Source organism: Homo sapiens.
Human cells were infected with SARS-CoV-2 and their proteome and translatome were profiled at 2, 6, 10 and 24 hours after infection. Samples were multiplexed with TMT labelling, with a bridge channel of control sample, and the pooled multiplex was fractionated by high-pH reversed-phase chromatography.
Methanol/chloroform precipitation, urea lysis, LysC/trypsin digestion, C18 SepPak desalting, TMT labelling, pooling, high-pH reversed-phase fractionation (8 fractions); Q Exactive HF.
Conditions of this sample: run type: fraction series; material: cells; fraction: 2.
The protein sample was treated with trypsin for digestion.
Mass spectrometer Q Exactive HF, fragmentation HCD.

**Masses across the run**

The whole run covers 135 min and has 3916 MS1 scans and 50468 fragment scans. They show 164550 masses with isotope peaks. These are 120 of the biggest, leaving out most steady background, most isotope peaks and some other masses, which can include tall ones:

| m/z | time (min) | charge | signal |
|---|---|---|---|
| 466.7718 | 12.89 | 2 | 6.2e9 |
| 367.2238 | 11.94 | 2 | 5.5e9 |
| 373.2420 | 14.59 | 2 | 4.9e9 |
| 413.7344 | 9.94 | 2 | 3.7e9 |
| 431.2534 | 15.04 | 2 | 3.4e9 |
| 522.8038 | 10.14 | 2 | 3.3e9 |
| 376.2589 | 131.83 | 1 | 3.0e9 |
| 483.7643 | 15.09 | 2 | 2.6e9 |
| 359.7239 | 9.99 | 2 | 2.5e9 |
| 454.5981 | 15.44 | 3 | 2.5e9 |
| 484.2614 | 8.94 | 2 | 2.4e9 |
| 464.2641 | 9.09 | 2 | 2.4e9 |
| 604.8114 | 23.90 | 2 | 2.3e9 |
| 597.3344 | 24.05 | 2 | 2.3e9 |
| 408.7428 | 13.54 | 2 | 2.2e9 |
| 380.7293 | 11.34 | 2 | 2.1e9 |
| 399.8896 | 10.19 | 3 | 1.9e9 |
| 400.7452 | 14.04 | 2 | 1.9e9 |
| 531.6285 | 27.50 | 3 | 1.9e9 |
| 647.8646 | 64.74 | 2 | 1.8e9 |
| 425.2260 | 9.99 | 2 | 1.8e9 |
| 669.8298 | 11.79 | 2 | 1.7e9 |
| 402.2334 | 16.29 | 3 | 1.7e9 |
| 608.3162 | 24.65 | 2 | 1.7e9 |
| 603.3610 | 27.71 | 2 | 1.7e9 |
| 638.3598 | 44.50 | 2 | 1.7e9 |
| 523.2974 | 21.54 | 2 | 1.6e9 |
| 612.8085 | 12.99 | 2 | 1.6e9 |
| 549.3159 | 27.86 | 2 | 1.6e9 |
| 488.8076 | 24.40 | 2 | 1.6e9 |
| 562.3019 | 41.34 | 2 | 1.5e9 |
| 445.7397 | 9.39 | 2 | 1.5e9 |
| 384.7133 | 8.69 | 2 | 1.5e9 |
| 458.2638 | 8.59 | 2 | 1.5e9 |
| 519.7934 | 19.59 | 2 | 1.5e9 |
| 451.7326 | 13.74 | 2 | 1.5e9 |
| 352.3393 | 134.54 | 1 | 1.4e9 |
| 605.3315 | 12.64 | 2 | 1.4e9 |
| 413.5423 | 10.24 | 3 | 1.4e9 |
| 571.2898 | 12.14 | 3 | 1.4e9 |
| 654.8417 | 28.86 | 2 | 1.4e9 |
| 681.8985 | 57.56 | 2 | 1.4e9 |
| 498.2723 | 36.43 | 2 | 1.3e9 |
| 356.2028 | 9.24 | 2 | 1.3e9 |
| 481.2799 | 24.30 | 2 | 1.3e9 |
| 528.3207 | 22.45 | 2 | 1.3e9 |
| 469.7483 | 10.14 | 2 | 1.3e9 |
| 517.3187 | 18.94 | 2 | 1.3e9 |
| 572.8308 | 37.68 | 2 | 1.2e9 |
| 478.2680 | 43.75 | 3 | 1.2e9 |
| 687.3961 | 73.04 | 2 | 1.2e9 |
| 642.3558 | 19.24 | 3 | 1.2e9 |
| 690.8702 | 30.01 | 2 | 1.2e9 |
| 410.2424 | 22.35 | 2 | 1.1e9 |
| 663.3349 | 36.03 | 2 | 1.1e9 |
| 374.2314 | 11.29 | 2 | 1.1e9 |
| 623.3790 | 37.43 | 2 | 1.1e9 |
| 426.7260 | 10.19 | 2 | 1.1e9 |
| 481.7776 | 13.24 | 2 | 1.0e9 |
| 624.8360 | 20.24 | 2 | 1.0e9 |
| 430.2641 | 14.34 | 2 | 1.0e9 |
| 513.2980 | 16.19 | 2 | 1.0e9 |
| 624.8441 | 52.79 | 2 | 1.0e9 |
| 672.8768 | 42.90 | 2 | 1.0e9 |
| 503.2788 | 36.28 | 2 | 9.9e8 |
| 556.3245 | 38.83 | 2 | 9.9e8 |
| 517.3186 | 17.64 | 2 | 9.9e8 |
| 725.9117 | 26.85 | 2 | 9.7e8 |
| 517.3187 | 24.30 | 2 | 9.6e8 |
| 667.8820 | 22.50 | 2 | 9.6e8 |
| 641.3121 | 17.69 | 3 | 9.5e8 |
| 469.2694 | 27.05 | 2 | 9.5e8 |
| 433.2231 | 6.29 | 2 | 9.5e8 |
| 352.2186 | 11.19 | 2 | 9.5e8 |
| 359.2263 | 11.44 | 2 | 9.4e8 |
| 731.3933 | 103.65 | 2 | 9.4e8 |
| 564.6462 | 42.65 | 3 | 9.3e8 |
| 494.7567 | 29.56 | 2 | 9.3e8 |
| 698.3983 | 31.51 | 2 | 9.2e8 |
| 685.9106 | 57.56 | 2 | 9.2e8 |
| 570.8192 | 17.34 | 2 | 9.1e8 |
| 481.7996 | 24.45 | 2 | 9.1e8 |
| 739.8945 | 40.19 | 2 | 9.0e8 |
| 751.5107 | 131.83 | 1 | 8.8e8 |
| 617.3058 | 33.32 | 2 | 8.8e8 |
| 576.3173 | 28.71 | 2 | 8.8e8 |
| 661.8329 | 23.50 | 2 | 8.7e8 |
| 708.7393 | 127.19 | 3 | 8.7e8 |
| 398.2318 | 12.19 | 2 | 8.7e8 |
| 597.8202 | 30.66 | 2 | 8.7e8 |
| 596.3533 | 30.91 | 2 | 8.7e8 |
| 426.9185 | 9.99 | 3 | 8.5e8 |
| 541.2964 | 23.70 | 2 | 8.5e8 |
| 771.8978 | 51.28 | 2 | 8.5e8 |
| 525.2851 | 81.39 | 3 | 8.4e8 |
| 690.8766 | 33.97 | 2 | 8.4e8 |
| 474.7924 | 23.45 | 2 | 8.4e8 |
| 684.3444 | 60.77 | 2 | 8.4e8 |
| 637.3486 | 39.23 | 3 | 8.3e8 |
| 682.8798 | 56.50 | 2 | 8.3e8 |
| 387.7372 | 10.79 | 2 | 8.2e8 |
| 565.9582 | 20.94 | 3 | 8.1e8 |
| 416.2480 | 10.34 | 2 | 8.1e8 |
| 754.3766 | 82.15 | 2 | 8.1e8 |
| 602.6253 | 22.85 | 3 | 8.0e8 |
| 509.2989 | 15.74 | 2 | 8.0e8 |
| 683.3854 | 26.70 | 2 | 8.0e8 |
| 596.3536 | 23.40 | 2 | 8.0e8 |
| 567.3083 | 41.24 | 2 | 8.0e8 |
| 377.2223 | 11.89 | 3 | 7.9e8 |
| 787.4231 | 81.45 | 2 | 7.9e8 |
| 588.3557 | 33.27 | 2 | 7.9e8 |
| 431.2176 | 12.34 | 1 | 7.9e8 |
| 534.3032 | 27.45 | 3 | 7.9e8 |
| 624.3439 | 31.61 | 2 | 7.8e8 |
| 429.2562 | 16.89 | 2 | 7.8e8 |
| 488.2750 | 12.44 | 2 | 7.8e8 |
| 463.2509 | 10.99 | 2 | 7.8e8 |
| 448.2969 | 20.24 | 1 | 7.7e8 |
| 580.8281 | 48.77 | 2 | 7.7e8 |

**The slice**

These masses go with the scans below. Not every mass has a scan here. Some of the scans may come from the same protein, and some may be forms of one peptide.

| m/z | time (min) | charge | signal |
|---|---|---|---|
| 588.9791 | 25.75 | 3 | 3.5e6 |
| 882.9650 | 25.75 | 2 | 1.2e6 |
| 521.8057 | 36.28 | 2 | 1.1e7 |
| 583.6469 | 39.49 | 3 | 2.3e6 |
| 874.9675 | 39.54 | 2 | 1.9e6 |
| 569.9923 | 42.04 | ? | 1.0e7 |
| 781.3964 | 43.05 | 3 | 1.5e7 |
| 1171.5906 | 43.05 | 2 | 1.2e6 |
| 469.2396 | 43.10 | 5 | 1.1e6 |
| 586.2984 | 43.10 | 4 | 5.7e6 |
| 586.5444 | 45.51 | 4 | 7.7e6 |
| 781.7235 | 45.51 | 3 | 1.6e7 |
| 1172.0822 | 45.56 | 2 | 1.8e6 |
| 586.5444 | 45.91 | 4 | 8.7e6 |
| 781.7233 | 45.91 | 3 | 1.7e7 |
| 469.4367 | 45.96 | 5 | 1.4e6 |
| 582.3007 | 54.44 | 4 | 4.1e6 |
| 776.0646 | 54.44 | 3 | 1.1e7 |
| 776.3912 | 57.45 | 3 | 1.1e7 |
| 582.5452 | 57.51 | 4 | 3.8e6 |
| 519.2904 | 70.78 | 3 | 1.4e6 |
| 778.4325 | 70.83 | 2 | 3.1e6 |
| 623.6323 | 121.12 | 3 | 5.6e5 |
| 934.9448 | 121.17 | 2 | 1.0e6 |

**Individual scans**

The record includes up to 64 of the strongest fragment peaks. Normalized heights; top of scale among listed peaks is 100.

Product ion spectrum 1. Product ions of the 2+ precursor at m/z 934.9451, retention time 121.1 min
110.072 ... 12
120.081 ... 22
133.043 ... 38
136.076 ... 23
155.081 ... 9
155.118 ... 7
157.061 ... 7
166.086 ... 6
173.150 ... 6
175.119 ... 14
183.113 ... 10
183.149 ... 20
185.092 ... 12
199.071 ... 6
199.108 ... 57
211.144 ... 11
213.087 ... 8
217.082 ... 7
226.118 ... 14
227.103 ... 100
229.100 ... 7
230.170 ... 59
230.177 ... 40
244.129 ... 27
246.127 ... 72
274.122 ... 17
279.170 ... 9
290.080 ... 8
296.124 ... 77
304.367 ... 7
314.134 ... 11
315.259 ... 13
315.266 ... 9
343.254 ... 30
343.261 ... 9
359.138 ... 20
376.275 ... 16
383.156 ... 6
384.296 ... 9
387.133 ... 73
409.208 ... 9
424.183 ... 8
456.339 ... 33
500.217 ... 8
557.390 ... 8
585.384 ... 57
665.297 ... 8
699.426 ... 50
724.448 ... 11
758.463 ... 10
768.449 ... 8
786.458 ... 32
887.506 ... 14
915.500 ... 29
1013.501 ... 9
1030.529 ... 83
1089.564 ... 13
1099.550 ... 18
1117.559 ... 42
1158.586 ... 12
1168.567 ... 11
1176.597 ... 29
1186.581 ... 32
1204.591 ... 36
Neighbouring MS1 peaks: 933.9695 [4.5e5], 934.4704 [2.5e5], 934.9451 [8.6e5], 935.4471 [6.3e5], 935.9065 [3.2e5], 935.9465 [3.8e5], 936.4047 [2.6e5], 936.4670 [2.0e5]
Identified fragments: imm. F (120.08), imm. C(cam) (133.04), y1 (166.09), tag ion (230.17), y2 (279.17), int. SPE-H2O (296.12), int. SPE (314.13), a1 (315.26), b1 (343.25), int. PEC[+57.0215] (387.13), b2 (456.34), int. PEC[+57.0215]L (500.22), a3 (557.39), b3 (585.38), y5 (665.30), b4 (699.43), a5 (758.46), b5-H2O (768.45), b5 (786.46), a6 (887.51), b6 (915.50), b7-NH3 (1013.50), b7 (1030.53), a8 (1089.56), b8-H2O (1099.55), b8 (1117.56), a9 (1176.60), b9-H2O (1186.58), b9 (1204.59)
Proposed sequence: [+229.1629]-ILENSEDSSPEC[+57.0215]LF (0.99)
From: Lymphoid-specific helicase (HELLS, Q9NRZ9)

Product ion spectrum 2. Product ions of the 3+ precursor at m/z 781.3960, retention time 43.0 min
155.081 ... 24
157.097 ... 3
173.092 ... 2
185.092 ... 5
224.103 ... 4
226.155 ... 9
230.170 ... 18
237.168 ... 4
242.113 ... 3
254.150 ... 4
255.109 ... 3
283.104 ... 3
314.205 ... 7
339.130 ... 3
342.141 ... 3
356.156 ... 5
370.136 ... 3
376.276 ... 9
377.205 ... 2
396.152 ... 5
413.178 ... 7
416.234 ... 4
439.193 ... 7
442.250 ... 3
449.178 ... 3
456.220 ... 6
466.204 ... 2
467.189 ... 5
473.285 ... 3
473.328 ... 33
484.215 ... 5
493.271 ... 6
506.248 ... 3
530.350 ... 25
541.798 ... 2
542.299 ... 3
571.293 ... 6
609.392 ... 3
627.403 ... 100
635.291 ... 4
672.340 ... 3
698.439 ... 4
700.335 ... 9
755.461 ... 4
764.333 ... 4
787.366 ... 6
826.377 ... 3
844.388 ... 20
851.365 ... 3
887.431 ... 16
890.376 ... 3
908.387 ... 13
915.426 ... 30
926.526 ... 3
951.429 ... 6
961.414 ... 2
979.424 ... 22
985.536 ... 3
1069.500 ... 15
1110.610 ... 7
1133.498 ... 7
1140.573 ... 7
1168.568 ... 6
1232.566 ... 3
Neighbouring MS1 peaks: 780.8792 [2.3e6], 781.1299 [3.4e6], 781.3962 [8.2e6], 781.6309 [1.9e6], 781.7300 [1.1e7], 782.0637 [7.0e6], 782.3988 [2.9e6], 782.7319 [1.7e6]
Identified fragments: int. PG (155.08), int. GV (157.10), int. PS (185.09), int. PSG-H2O (224.10), tag ion (230.17), y2++ (237.17), int. PSG (242.11), int. PGV (254.15), y4++ (314.21), int. PSGN (356.16), y1 (376.28), b1 (377.21), int. PSGNG (413.18), b2-CH4SO (442.25), y2 (473.33), int. PSGNGA (484.22), b2 (506.25), y3 (530.35), b3-CH4SO (571.29), y4-H2O (609.39), y4 (627.40), b3 (635.29), y5 (698.44), b4-CH4SO (700.34), y6 (755.46), b4 (764.33), b5-CH4SO (787.37), b6-CH4SO (844.39), b5 (851.37), b6-H2O (890.38), b6 (908.39), b7-CH4SO (915.43), y8 (926.53), a7 (951.43), b7-H2O (961.41), b7 (979.42), b9-CH4SO (1069.50), y10 (1110.61), b9 (1133.50), b10-CH4SO (1168.57), b10 (1232.57)
Proposed sequence: [+229.1629]-M[+15.9949]EEESGAPGVPSGNGAPGPK[+229.1629] (0.99)
From: Heterogeneous nuclear ribonucleoprotein M (HNRNPM, P52272)

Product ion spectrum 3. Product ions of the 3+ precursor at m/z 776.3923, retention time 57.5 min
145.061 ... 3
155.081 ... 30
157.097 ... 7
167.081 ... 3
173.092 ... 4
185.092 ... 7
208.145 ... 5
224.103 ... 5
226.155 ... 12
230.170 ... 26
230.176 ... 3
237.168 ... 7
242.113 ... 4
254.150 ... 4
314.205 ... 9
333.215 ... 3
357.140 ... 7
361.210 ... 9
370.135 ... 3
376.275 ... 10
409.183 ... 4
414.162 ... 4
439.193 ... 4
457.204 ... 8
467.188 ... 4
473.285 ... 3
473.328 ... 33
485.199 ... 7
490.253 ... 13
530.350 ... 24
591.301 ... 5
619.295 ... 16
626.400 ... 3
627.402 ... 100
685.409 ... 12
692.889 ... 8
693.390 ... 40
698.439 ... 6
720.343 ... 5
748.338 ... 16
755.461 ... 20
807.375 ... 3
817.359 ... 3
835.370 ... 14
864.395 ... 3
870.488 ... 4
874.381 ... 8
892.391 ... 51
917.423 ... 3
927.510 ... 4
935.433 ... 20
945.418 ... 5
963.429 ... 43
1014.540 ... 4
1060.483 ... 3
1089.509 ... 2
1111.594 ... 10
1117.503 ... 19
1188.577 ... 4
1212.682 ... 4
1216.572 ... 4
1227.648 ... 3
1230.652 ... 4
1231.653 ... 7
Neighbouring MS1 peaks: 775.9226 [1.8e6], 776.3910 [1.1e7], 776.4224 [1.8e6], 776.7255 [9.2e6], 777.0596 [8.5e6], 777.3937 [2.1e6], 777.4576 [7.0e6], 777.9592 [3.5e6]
Against scan 2, the neutral mass is about 15.01 Da lighter. Recurring here: that scan's y1, y2, y2++, y3, y4, y4++, y5 and y6.
Identified fragments: int. SG (145.06), int. PG (155.08), int. GV (157.10), int. PS-H2O (167.08), int. PS (185.09), int. PSG-H2O (224.10), tag ion (230.17), y2++ (237.17), int. PSG (242.11), int. PGV (254.15), y4++ (314.21), a1 (333.22), int. PSGN[+0.9840] (357.14), b1 (361.21), y1 (376.28), int. PSGN[+0.9840]G (414.16), y2 (473.33), int. PSGN[+0.9840]GA (485.20), b2 (490.25), y3 (530.35), a3 (591.30), b3 (619.30), y4 (627.40), y5 (698.44), a4 (720.34), b4 (748.34), y6 (755.46), a5 (807.38), b5-H2O (817.36), b5 (835.37), a6 (864.40), y7 (870.49), b6-H2O (874.38), b6 (892.39), y8 (927.51), a7 (935.43), b7-H2O (945.42), b7 (963.43), y9 (1014.54), b8 (1060.48), a9 (1089.51), y10 (1111.59), b9 (1117.50), a10 (1188.58), b10 (1216.57)
Proposed sequence: [+229.1629]-MEEESGAPGVPSGN[+0.9840]GAPGPK[+229.1629] (0.99)
From: Heterogeneous nuclear ribonucleoprotein M (HNRNPM, P52272)

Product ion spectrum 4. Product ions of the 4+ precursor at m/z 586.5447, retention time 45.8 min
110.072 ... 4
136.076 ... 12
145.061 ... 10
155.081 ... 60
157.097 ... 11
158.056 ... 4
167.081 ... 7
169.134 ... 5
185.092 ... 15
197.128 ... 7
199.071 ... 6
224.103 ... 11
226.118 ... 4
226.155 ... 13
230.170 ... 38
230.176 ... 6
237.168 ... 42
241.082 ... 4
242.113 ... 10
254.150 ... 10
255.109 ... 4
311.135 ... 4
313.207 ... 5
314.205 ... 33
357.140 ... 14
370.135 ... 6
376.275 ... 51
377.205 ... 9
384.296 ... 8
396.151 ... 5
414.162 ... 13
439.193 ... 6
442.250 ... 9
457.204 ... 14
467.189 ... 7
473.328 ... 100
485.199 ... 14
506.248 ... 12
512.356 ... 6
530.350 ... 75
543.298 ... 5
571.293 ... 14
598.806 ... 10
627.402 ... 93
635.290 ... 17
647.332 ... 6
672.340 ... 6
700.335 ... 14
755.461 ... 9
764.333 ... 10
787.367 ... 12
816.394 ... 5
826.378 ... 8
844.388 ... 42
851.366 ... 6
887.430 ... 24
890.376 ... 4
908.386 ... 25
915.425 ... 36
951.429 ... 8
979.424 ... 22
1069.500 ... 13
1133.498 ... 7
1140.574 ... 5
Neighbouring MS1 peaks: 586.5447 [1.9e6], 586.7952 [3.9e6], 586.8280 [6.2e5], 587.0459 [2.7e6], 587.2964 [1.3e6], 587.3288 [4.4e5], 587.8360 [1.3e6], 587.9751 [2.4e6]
Compared with scan 2, the neutral mass is about 0.98 Da heavier. Recurring here: scan 2's b9, y1, y2, y2++, y3, y4, y4++ and y6.
Identified fragments: int. SG (145.06), int. PG (155.08), int. GV (157.10), int. PS-H2O (167.08), int. VP-CO (169.13), int. PS (185.09), int. VP (197.13), int. PSG-H2O (224.10), int. GAP (226.12), tag ion (230.17), y2++ (237.17), int. PSG (242.11), int. PGV (254.15), y4++ (314.21), int. PSGN[+0.9840] (357.14), y1 (376.28), b1 (377.21), int. PSGN[+0.9840]G (414.16), b2-CH4SO (442.25), y2 (473.33), int. PSGN[+0.9840]GA (485.20), b2 (506.25), y3 (530.35), b3-CH4SO (571.29), y4 (627.40), b3 (635.29), b4-CH4SO (700.34), y6 (755.46), b4 (764.33), b5-CH4SO (787.37), b6-CH4SO (844.39), b5 (851.37), b6-H2O (890.38), b6 (908.39), b7-CH4SO (915.43), a7 (951.43), b7 (979.42), b9-CH4SO (1069.50), b9 (1133.50)
Proposed sequence: [+229.1629]-M[+15.9949]EEESGAPGVPSGN[+0.9840]GAPGPK[+229.1629] (0.90)
From: Heterogeneous nuclear ribonucleoprotein M (HNRNPM, P52272)

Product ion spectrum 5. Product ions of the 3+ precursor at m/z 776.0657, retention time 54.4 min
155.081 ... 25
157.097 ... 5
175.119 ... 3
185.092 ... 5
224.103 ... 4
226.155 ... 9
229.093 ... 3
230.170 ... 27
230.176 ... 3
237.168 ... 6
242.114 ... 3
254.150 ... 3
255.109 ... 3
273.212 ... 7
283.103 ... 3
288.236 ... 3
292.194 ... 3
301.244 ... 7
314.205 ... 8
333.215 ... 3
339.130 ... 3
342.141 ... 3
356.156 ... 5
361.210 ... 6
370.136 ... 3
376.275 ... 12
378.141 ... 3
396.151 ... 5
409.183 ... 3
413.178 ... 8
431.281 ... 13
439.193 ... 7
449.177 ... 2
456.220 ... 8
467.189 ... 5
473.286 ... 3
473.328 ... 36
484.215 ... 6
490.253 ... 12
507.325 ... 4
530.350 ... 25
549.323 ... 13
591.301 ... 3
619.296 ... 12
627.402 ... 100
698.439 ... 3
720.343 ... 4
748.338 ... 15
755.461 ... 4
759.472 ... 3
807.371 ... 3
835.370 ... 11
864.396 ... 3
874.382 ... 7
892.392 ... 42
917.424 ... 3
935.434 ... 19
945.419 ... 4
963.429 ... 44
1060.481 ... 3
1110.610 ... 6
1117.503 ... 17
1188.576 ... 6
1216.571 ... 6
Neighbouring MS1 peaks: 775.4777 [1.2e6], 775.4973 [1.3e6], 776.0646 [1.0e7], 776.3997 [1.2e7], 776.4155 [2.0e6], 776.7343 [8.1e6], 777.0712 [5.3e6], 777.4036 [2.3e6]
Against scan 3, this peptide measures about 0.98 Da lighter. Shared peaks include scan 3's y1, y2, y2++, y3, y4, y4++, y5 and y6. Shifted by that mass: scan 3's y10 to 1110.61.
Identified fragments: int. PG (155.08), int. GV (157.10), int. PS (185.09), int. PSG-H2O (224.10), int. GNG (229.09), tag ion (230.17), y2++ (237.17), int. PSG (242.11), int. PGV (254.15), y4++ (314.21), a1 (333.22), int. PSGN (356.16), b1 (361.21), y1 (376.28), int. PSGNG (413.18), y2 (473.33), int. PSGNGA (484.22), b2 (490.25), y3 (530.35), a3 (591.30), b3 (619.30), y4 (627.40), y5 (698.44), a4 (720.34), b4 (748.34), y6 (755.46), a5 (807.37), b5 (835.37), a6 (864.40), b6-H2O (874.38), b6 (892.39), a7 (935.43), b7-H2O (945.42), b7 (963.43), b8 (1060.48), y10 (1110.61), b9 (1117.50), a10 (1188.58), b10 (1216.57)
Proposed sequence: [+229.1629]-MEEESGAPGVPSGNGAPGPK[+229.1629] (0.99)
From: Heterogeneous nuclear ribonucleoprotein M (HNRNPM, P52272)

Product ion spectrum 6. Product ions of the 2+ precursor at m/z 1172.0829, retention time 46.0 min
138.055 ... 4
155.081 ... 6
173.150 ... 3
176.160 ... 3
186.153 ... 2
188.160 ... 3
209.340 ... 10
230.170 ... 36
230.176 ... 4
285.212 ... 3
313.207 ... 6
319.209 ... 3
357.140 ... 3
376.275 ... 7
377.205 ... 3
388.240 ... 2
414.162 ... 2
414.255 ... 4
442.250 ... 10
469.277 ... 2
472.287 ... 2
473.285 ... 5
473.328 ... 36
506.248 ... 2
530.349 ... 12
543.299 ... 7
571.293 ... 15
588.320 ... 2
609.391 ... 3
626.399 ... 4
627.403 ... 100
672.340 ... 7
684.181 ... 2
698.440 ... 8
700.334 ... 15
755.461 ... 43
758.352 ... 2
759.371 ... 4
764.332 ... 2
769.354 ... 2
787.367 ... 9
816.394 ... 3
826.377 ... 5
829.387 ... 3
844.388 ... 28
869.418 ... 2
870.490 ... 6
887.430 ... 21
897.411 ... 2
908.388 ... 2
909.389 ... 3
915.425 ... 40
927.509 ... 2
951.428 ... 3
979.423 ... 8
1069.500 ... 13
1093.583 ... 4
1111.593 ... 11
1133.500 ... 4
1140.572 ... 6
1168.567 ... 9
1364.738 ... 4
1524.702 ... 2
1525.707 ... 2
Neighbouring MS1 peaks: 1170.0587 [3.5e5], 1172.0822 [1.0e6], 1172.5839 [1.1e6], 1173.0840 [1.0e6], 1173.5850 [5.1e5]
The same neutral mass as scan 4, at another charge and at about the same time. Shared peaks include that scan's b6, b7, b9, y1, y2, y3, y4 and y6.
Identified fragments: int. PG (155.08), tag ion (230.17), int. PSGN[+0.9840] (357.14), y1 (376.28), b1 (377.21), int. PSGN[+0.9840]G (414.16), b2-CH4SO (442.25), y2 (473.33), b2 (506.25), y3 (530.35), b3-CH4SO (571.29), y4-H2O (609.39), y4 (627.40), y5 (698.44), b4-CH4SO (700.33), y6 (755.46), b4 (764.33), b5-CH4SO (787.37), b6-CH4SO (844.39), y7 (870.49), b6 (908.39), b7-CH4SO (915.43), y8 (927.51), a7 (951.43), b7 (979.42), b9-CH4SO (1069.50), y10-H2O (1093.58), y10 (1111.59), b9 (1133.50), b10-CH4SO (1168.57), y13 (1364.74), b14-CH4SO (1524.70), b14-CH4SO isotope (1525.71)
Proposed sequence: [+229.1629]-M[+15.9949]EEESGAPGVPSGN[+0.9840]GAPGPK[+229.1629] (0.99)
From: Heterogeneous nuclear ribonucleoprotein M (HNRNPM, P52272)

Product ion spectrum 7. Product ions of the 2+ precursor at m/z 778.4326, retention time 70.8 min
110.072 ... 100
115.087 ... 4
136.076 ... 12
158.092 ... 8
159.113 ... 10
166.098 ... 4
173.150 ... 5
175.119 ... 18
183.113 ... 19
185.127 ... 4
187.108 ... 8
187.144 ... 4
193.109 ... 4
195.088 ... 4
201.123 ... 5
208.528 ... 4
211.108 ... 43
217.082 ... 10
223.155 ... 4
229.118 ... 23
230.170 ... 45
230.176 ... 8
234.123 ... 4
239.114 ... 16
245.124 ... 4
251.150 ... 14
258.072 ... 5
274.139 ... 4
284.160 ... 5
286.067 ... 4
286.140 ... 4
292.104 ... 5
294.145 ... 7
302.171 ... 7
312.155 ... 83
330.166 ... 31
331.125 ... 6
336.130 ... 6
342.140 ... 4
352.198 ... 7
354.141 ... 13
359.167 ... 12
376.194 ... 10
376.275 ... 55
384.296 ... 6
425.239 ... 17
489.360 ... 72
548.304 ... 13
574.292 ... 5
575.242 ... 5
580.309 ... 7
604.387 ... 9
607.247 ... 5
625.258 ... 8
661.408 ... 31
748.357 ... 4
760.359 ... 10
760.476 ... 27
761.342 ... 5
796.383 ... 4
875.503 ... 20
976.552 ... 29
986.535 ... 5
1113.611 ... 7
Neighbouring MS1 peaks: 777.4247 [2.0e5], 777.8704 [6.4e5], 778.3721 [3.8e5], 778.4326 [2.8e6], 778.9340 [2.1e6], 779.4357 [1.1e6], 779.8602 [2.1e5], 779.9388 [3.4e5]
Identified fragments: imm. H (110.07), a2 (201.12), b2-H2O (211.11), int. TD (217.08), int. LH-CO (223.16), b2 (229.12), tag ion (230.17), int. HT (239.11), int. LH (251.15), int. GDI (286.14), a3 (302.17), b3-H2O (312.16), b3 (330.17), int. HTD-H2O (336.13), int. TLH (352.20), int. HTD (354.14), y1 (376.28), b4-H2O (425.24), y2 (489.36), y8-H2O++ (548.30), b5 (580.31), y3 (604.39), y4 (661.41), y5 (760.48), b7 (796.38), y6 (875.50), y7 (976.55), y8 (1113.61)
Proposed sequence: [+42.0106]-SVTLHTDVGDIK[+229.1629] (0.99)
From: Peptidyl-prolyl cis-trans isomerase-like 3 (PPIL3, Q9H2H8)

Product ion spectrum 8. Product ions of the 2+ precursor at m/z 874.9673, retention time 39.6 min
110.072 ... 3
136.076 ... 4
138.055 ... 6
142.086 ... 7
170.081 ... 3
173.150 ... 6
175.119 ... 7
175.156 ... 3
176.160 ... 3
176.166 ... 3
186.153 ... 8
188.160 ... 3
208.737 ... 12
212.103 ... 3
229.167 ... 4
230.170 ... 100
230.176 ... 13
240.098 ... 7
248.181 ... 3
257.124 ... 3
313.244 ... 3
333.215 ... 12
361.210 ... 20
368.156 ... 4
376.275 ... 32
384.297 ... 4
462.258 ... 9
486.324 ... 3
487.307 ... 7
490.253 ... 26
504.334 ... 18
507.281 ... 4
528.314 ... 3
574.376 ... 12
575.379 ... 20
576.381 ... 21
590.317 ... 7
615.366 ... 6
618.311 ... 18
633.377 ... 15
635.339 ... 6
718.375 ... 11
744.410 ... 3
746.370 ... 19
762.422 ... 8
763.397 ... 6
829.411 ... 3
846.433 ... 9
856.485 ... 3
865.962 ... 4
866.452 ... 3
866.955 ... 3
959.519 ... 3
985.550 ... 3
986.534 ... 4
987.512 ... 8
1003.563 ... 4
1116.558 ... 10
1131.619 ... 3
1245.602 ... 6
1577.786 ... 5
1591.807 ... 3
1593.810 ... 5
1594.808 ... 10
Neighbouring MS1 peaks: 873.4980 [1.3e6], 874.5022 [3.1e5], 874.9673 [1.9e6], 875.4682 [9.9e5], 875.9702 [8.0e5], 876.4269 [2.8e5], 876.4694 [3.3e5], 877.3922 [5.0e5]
Identified fragments: tag ion (230.17), int. QQ (257.12), a1 (333.22), b1 (361.21), y1 (376.28), a2 (462.26), y2-H2O (486.32), y2-NH3 (487.31), b2 (490.25), y2 (504.33), a3 (590.32), y3-H2O (615.37), b3 (618.31), y3 (633.38), a4 (718.38), y4-H2O (744.41), b4 (746.37), y4 (762.42), p-H2O++ (865.96), p-NH3++ (866.45), p-NH3++ isotope (866.96), a6 (959.52), y6-H2O (985.55), y6-NH3 (986.53), b6 (987.51), y6 (1003.56), b7 (1116.56), y7 (1131.62), b8 (1245.60)
Proposed sequence: [+229.1629]-MEQQQLEEQK[+229.1629] (0.99)
From: Lymphoid-specific helicase (HELLS, Q9NRZ9)

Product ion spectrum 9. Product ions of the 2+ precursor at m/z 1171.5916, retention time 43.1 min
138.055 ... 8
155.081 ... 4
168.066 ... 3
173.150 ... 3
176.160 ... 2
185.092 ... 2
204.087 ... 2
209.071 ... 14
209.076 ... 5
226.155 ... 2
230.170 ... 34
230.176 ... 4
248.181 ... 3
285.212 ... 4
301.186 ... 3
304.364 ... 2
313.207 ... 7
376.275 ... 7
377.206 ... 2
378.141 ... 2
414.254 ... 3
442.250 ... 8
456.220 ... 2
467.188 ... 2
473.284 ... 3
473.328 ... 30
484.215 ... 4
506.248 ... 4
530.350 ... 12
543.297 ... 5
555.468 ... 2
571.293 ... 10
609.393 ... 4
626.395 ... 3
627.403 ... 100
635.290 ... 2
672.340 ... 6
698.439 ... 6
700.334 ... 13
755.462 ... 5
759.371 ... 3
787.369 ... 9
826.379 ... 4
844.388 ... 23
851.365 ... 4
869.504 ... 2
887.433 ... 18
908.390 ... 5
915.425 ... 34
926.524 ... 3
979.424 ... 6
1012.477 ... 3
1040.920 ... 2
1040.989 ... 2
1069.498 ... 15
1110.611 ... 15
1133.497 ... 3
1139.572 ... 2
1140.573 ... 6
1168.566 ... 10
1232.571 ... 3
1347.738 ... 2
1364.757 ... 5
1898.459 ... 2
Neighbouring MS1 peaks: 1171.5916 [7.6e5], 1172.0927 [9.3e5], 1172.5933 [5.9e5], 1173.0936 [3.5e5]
Same neutral mass as scan 2, at another charge and at about the same time. The peaks in common include that scan's y1, y2, y3, y4, y5, y6, y8 and y10.
Identified fragments: int. PG (155.08), int. PS (185.09), tag ion (230.17), y1 (376.28), b1 (377.21), b2-CH4SO (442.25), y2 (473.33), int. PSGNGA (484.22), b2 (506.25), y3 (530.35), b3-CH4SO (571.29), y4-H2O (609.39), y4 (627.40), b3 (635.29), y5 (698.44), b4-CH4SO (700.33), y6 (755.46), b5-CH4SO (787.37), b6-CH4SO (844.39), b5 (851.37), y7 (869.50), b6 (908.39), b7-CH4SO (915.43), y8 (926.52), b7 (979.42), b8-CH4SO (1012.48), b9-CH4SO (1069.50), y10 (1110.61), b9 (1133.50), b10-CH4SO (1168.57), b10 (1232.57)
Proposed sequence: [+229.1629]-M[+15.9949]EEESGAPGVPSGNGAPGPK[+229.1629] (0.99)
From: Heterogeneous nuclear ribonucleoprotein M (HNRNPM, P52272)

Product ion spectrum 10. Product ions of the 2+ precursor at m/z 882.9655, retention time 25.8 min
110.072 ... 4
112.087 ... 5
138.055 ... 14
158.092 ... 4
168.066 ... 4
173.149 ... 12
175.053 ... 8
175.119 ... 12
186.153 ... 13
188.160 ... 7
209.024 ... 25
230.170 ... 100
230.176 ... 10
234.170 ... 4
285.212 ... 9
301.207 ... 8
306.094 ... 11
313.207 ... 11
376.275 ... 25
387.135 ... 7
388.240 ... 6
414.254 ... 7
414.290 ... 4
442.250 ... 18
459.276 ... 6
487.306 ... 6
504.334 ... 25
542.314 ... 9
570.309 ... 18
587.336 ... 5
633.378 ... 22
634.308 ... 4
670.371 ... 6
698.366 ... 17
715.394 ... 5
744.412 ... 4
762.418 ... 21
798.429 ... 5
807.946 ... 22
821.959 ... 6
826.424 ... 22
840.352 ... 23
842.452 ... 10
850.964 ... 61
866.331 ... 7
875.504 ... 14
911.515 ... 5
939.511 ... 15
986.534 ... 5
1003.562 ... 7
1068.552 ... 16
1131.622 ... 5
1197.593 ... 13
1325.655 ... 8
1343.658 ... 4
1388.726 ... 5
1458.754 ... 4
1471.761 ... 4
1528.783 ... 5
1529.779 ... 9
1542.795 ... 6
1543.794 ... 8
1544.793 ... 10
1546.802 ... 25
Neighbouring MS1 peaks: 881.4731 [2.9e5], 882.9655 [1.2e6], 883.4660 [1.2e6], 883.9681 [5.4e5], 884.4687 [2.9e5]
Compared with scan 8, this peptide measures about 16.00 Da heavier. Shared peaks include that scan's y1, y2, y3, y4, y6 and y7. Shifted by that mass: scan 8's b3 to 634.31.
Identified fragments: tag ion (230.17), y1 (376.28), b2-CH4SO (442.25), y2-NH3 (487.31), y2 (504.33), b3-CH4SO (570.31), y3 (633.38), b3 (634.31), b4-CH4SO (698.37), y4-H2O (744.41), y4 (762.42), b5-CH4SO (826.42), p-CH4SO++ (850.96), y5 (875.50), b6-CH4SO (939.51), y6-NH3 (986.53), y6 (1003.56), b7-CH4SO (1068.55), y7 (1131.62), b8-CH4SO (1197.59), b9-CH4SO (1325.66), y9 (1388.73)
Proposed sequence: [+229.1629]-M[+15.9949]EQQQLEEQK[+229.1629] (0.99)
From: Lymphoid-specific helicase (HELLS, Q9NRZ9)

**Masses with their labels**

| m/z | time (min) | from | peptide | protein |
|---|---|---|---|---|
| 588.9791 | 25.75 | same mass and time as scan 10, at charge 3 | [+229.1629]-M[+15.9949]EQQQLEEQK[+229.1629] | HELLS |
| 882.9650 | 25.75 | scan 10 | [+229.1629]-M[+15.9949]EQQQLEEQK[+229.1629] | HELLS |
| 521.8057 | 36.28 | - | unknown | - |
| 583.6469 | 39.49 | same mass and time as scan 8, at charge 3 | [+229.1629]-MEQQQLEEQK[+229.1629] | HELLS |
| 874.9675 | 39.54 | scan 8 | [+229.1629]-MEQQQLEEQK[+229.1629] | HELLS |
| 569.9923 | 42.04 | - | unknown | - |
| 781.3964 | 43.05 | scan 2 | [+229.1629]-M[+15.9949]EEESGAPGVPSGNGAPGPK[+229.1629] | HNRNPM |
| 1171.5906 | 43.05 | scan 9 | [+229.1629]-M[+15.9949]EEESGAPGVPSGNGAPGPK[+229.1629] | HNRNPM |
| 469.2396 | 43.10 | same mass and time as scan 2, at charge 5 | [+229.1629]-M[+15.9949]EEESGAPGVPSGNGAPGPK[+229.1629] | HNRNPM |
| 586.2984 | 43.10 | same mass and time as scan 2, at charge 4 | [+229.1629]-M[+15.9949]EEESGAPGVPSGNGAPGPK[+229.1629] | HNRNPM |
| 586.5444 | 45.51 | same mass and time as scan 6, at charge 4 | [+229.1629]-M[+15.9949]EEESGAPGVPSGN[+0.9840]GAPGPK[+229.1629] | HNRNPM |
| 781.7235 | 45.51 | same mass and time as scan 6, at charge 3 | [+229.1629]-M[+15.9949]EEESGAPGVPSGN[+0.9840]GAPGPK[+229.1629] | HNRNPM |
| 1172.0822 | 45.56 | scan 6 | [+229.1629]-M[+15.9949]EEESGAPGVPSGN[+0.9840]GAPGPK[+229.1629] | HNRNPM |
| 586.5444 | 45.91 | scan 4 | [+229.1629]-M[+15.9949]EEESGAPGVPSGN[+0.9840]GAPGPK[+229.1629] | HNRNPM |
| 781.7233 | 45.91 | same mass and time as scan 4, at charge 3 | [+229.1629]-M[+15.9949]EEESGAPGVPSGN[+0.9840]GAPGPK[+229.1629] | HNRNPM |
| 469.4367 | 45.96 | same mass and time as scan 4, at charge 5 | [+229.1629]-M[+15.9949]EEESGAPGVPSGN[+0.9840]GAPGPK[+229.1629] | HNRNPM |
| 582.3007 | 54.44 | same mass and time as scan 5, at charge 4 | [+229.1629]-MEEESGAPGVPSGNGAPGPK[+229.1629] | HNRNPM |
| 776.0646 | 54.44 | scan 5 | [+229.1629]-MEEESGAPGVPSGNGAPGPK[+229.1629] | HNRNPM |
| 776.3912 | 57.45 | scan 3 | [+229.1629]-MEEESGAPGVPSGN[+0.9840]GAPGPK[+229.1629] | HNRNPM |
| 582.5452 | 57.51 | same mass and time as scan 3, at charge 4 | [+229.1629]-MEEESGAPGVPSGN[+0.9840]GAPGPK[+229.1629] | HNRNPM |
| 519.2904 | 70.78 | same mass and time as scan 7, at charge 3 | [+42.0106]-SVTLHTDVGDIK[+229.1629] | PPIL3 |
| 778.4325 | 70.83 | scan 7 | [+42.0106]-SVTLHTDVGDIK[+229.1629] | PPIL3 |
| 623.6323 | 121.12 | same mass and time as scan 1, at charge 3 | [+229.1629]-ILENSEDSSPEC[+57.0215]LF | HELLS |
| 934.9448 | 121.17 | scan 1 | [+229.1629]-ILENSEDSSPEC[+57.0215]LF | HELLS |

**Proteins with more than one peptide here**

- Scans 1, 8 and 10: 2 peptides of Lymphoid-specific helicase (HELLS, Q9NRZ9). These scans cover residues 86-95 and 825-838 of its 838 residues.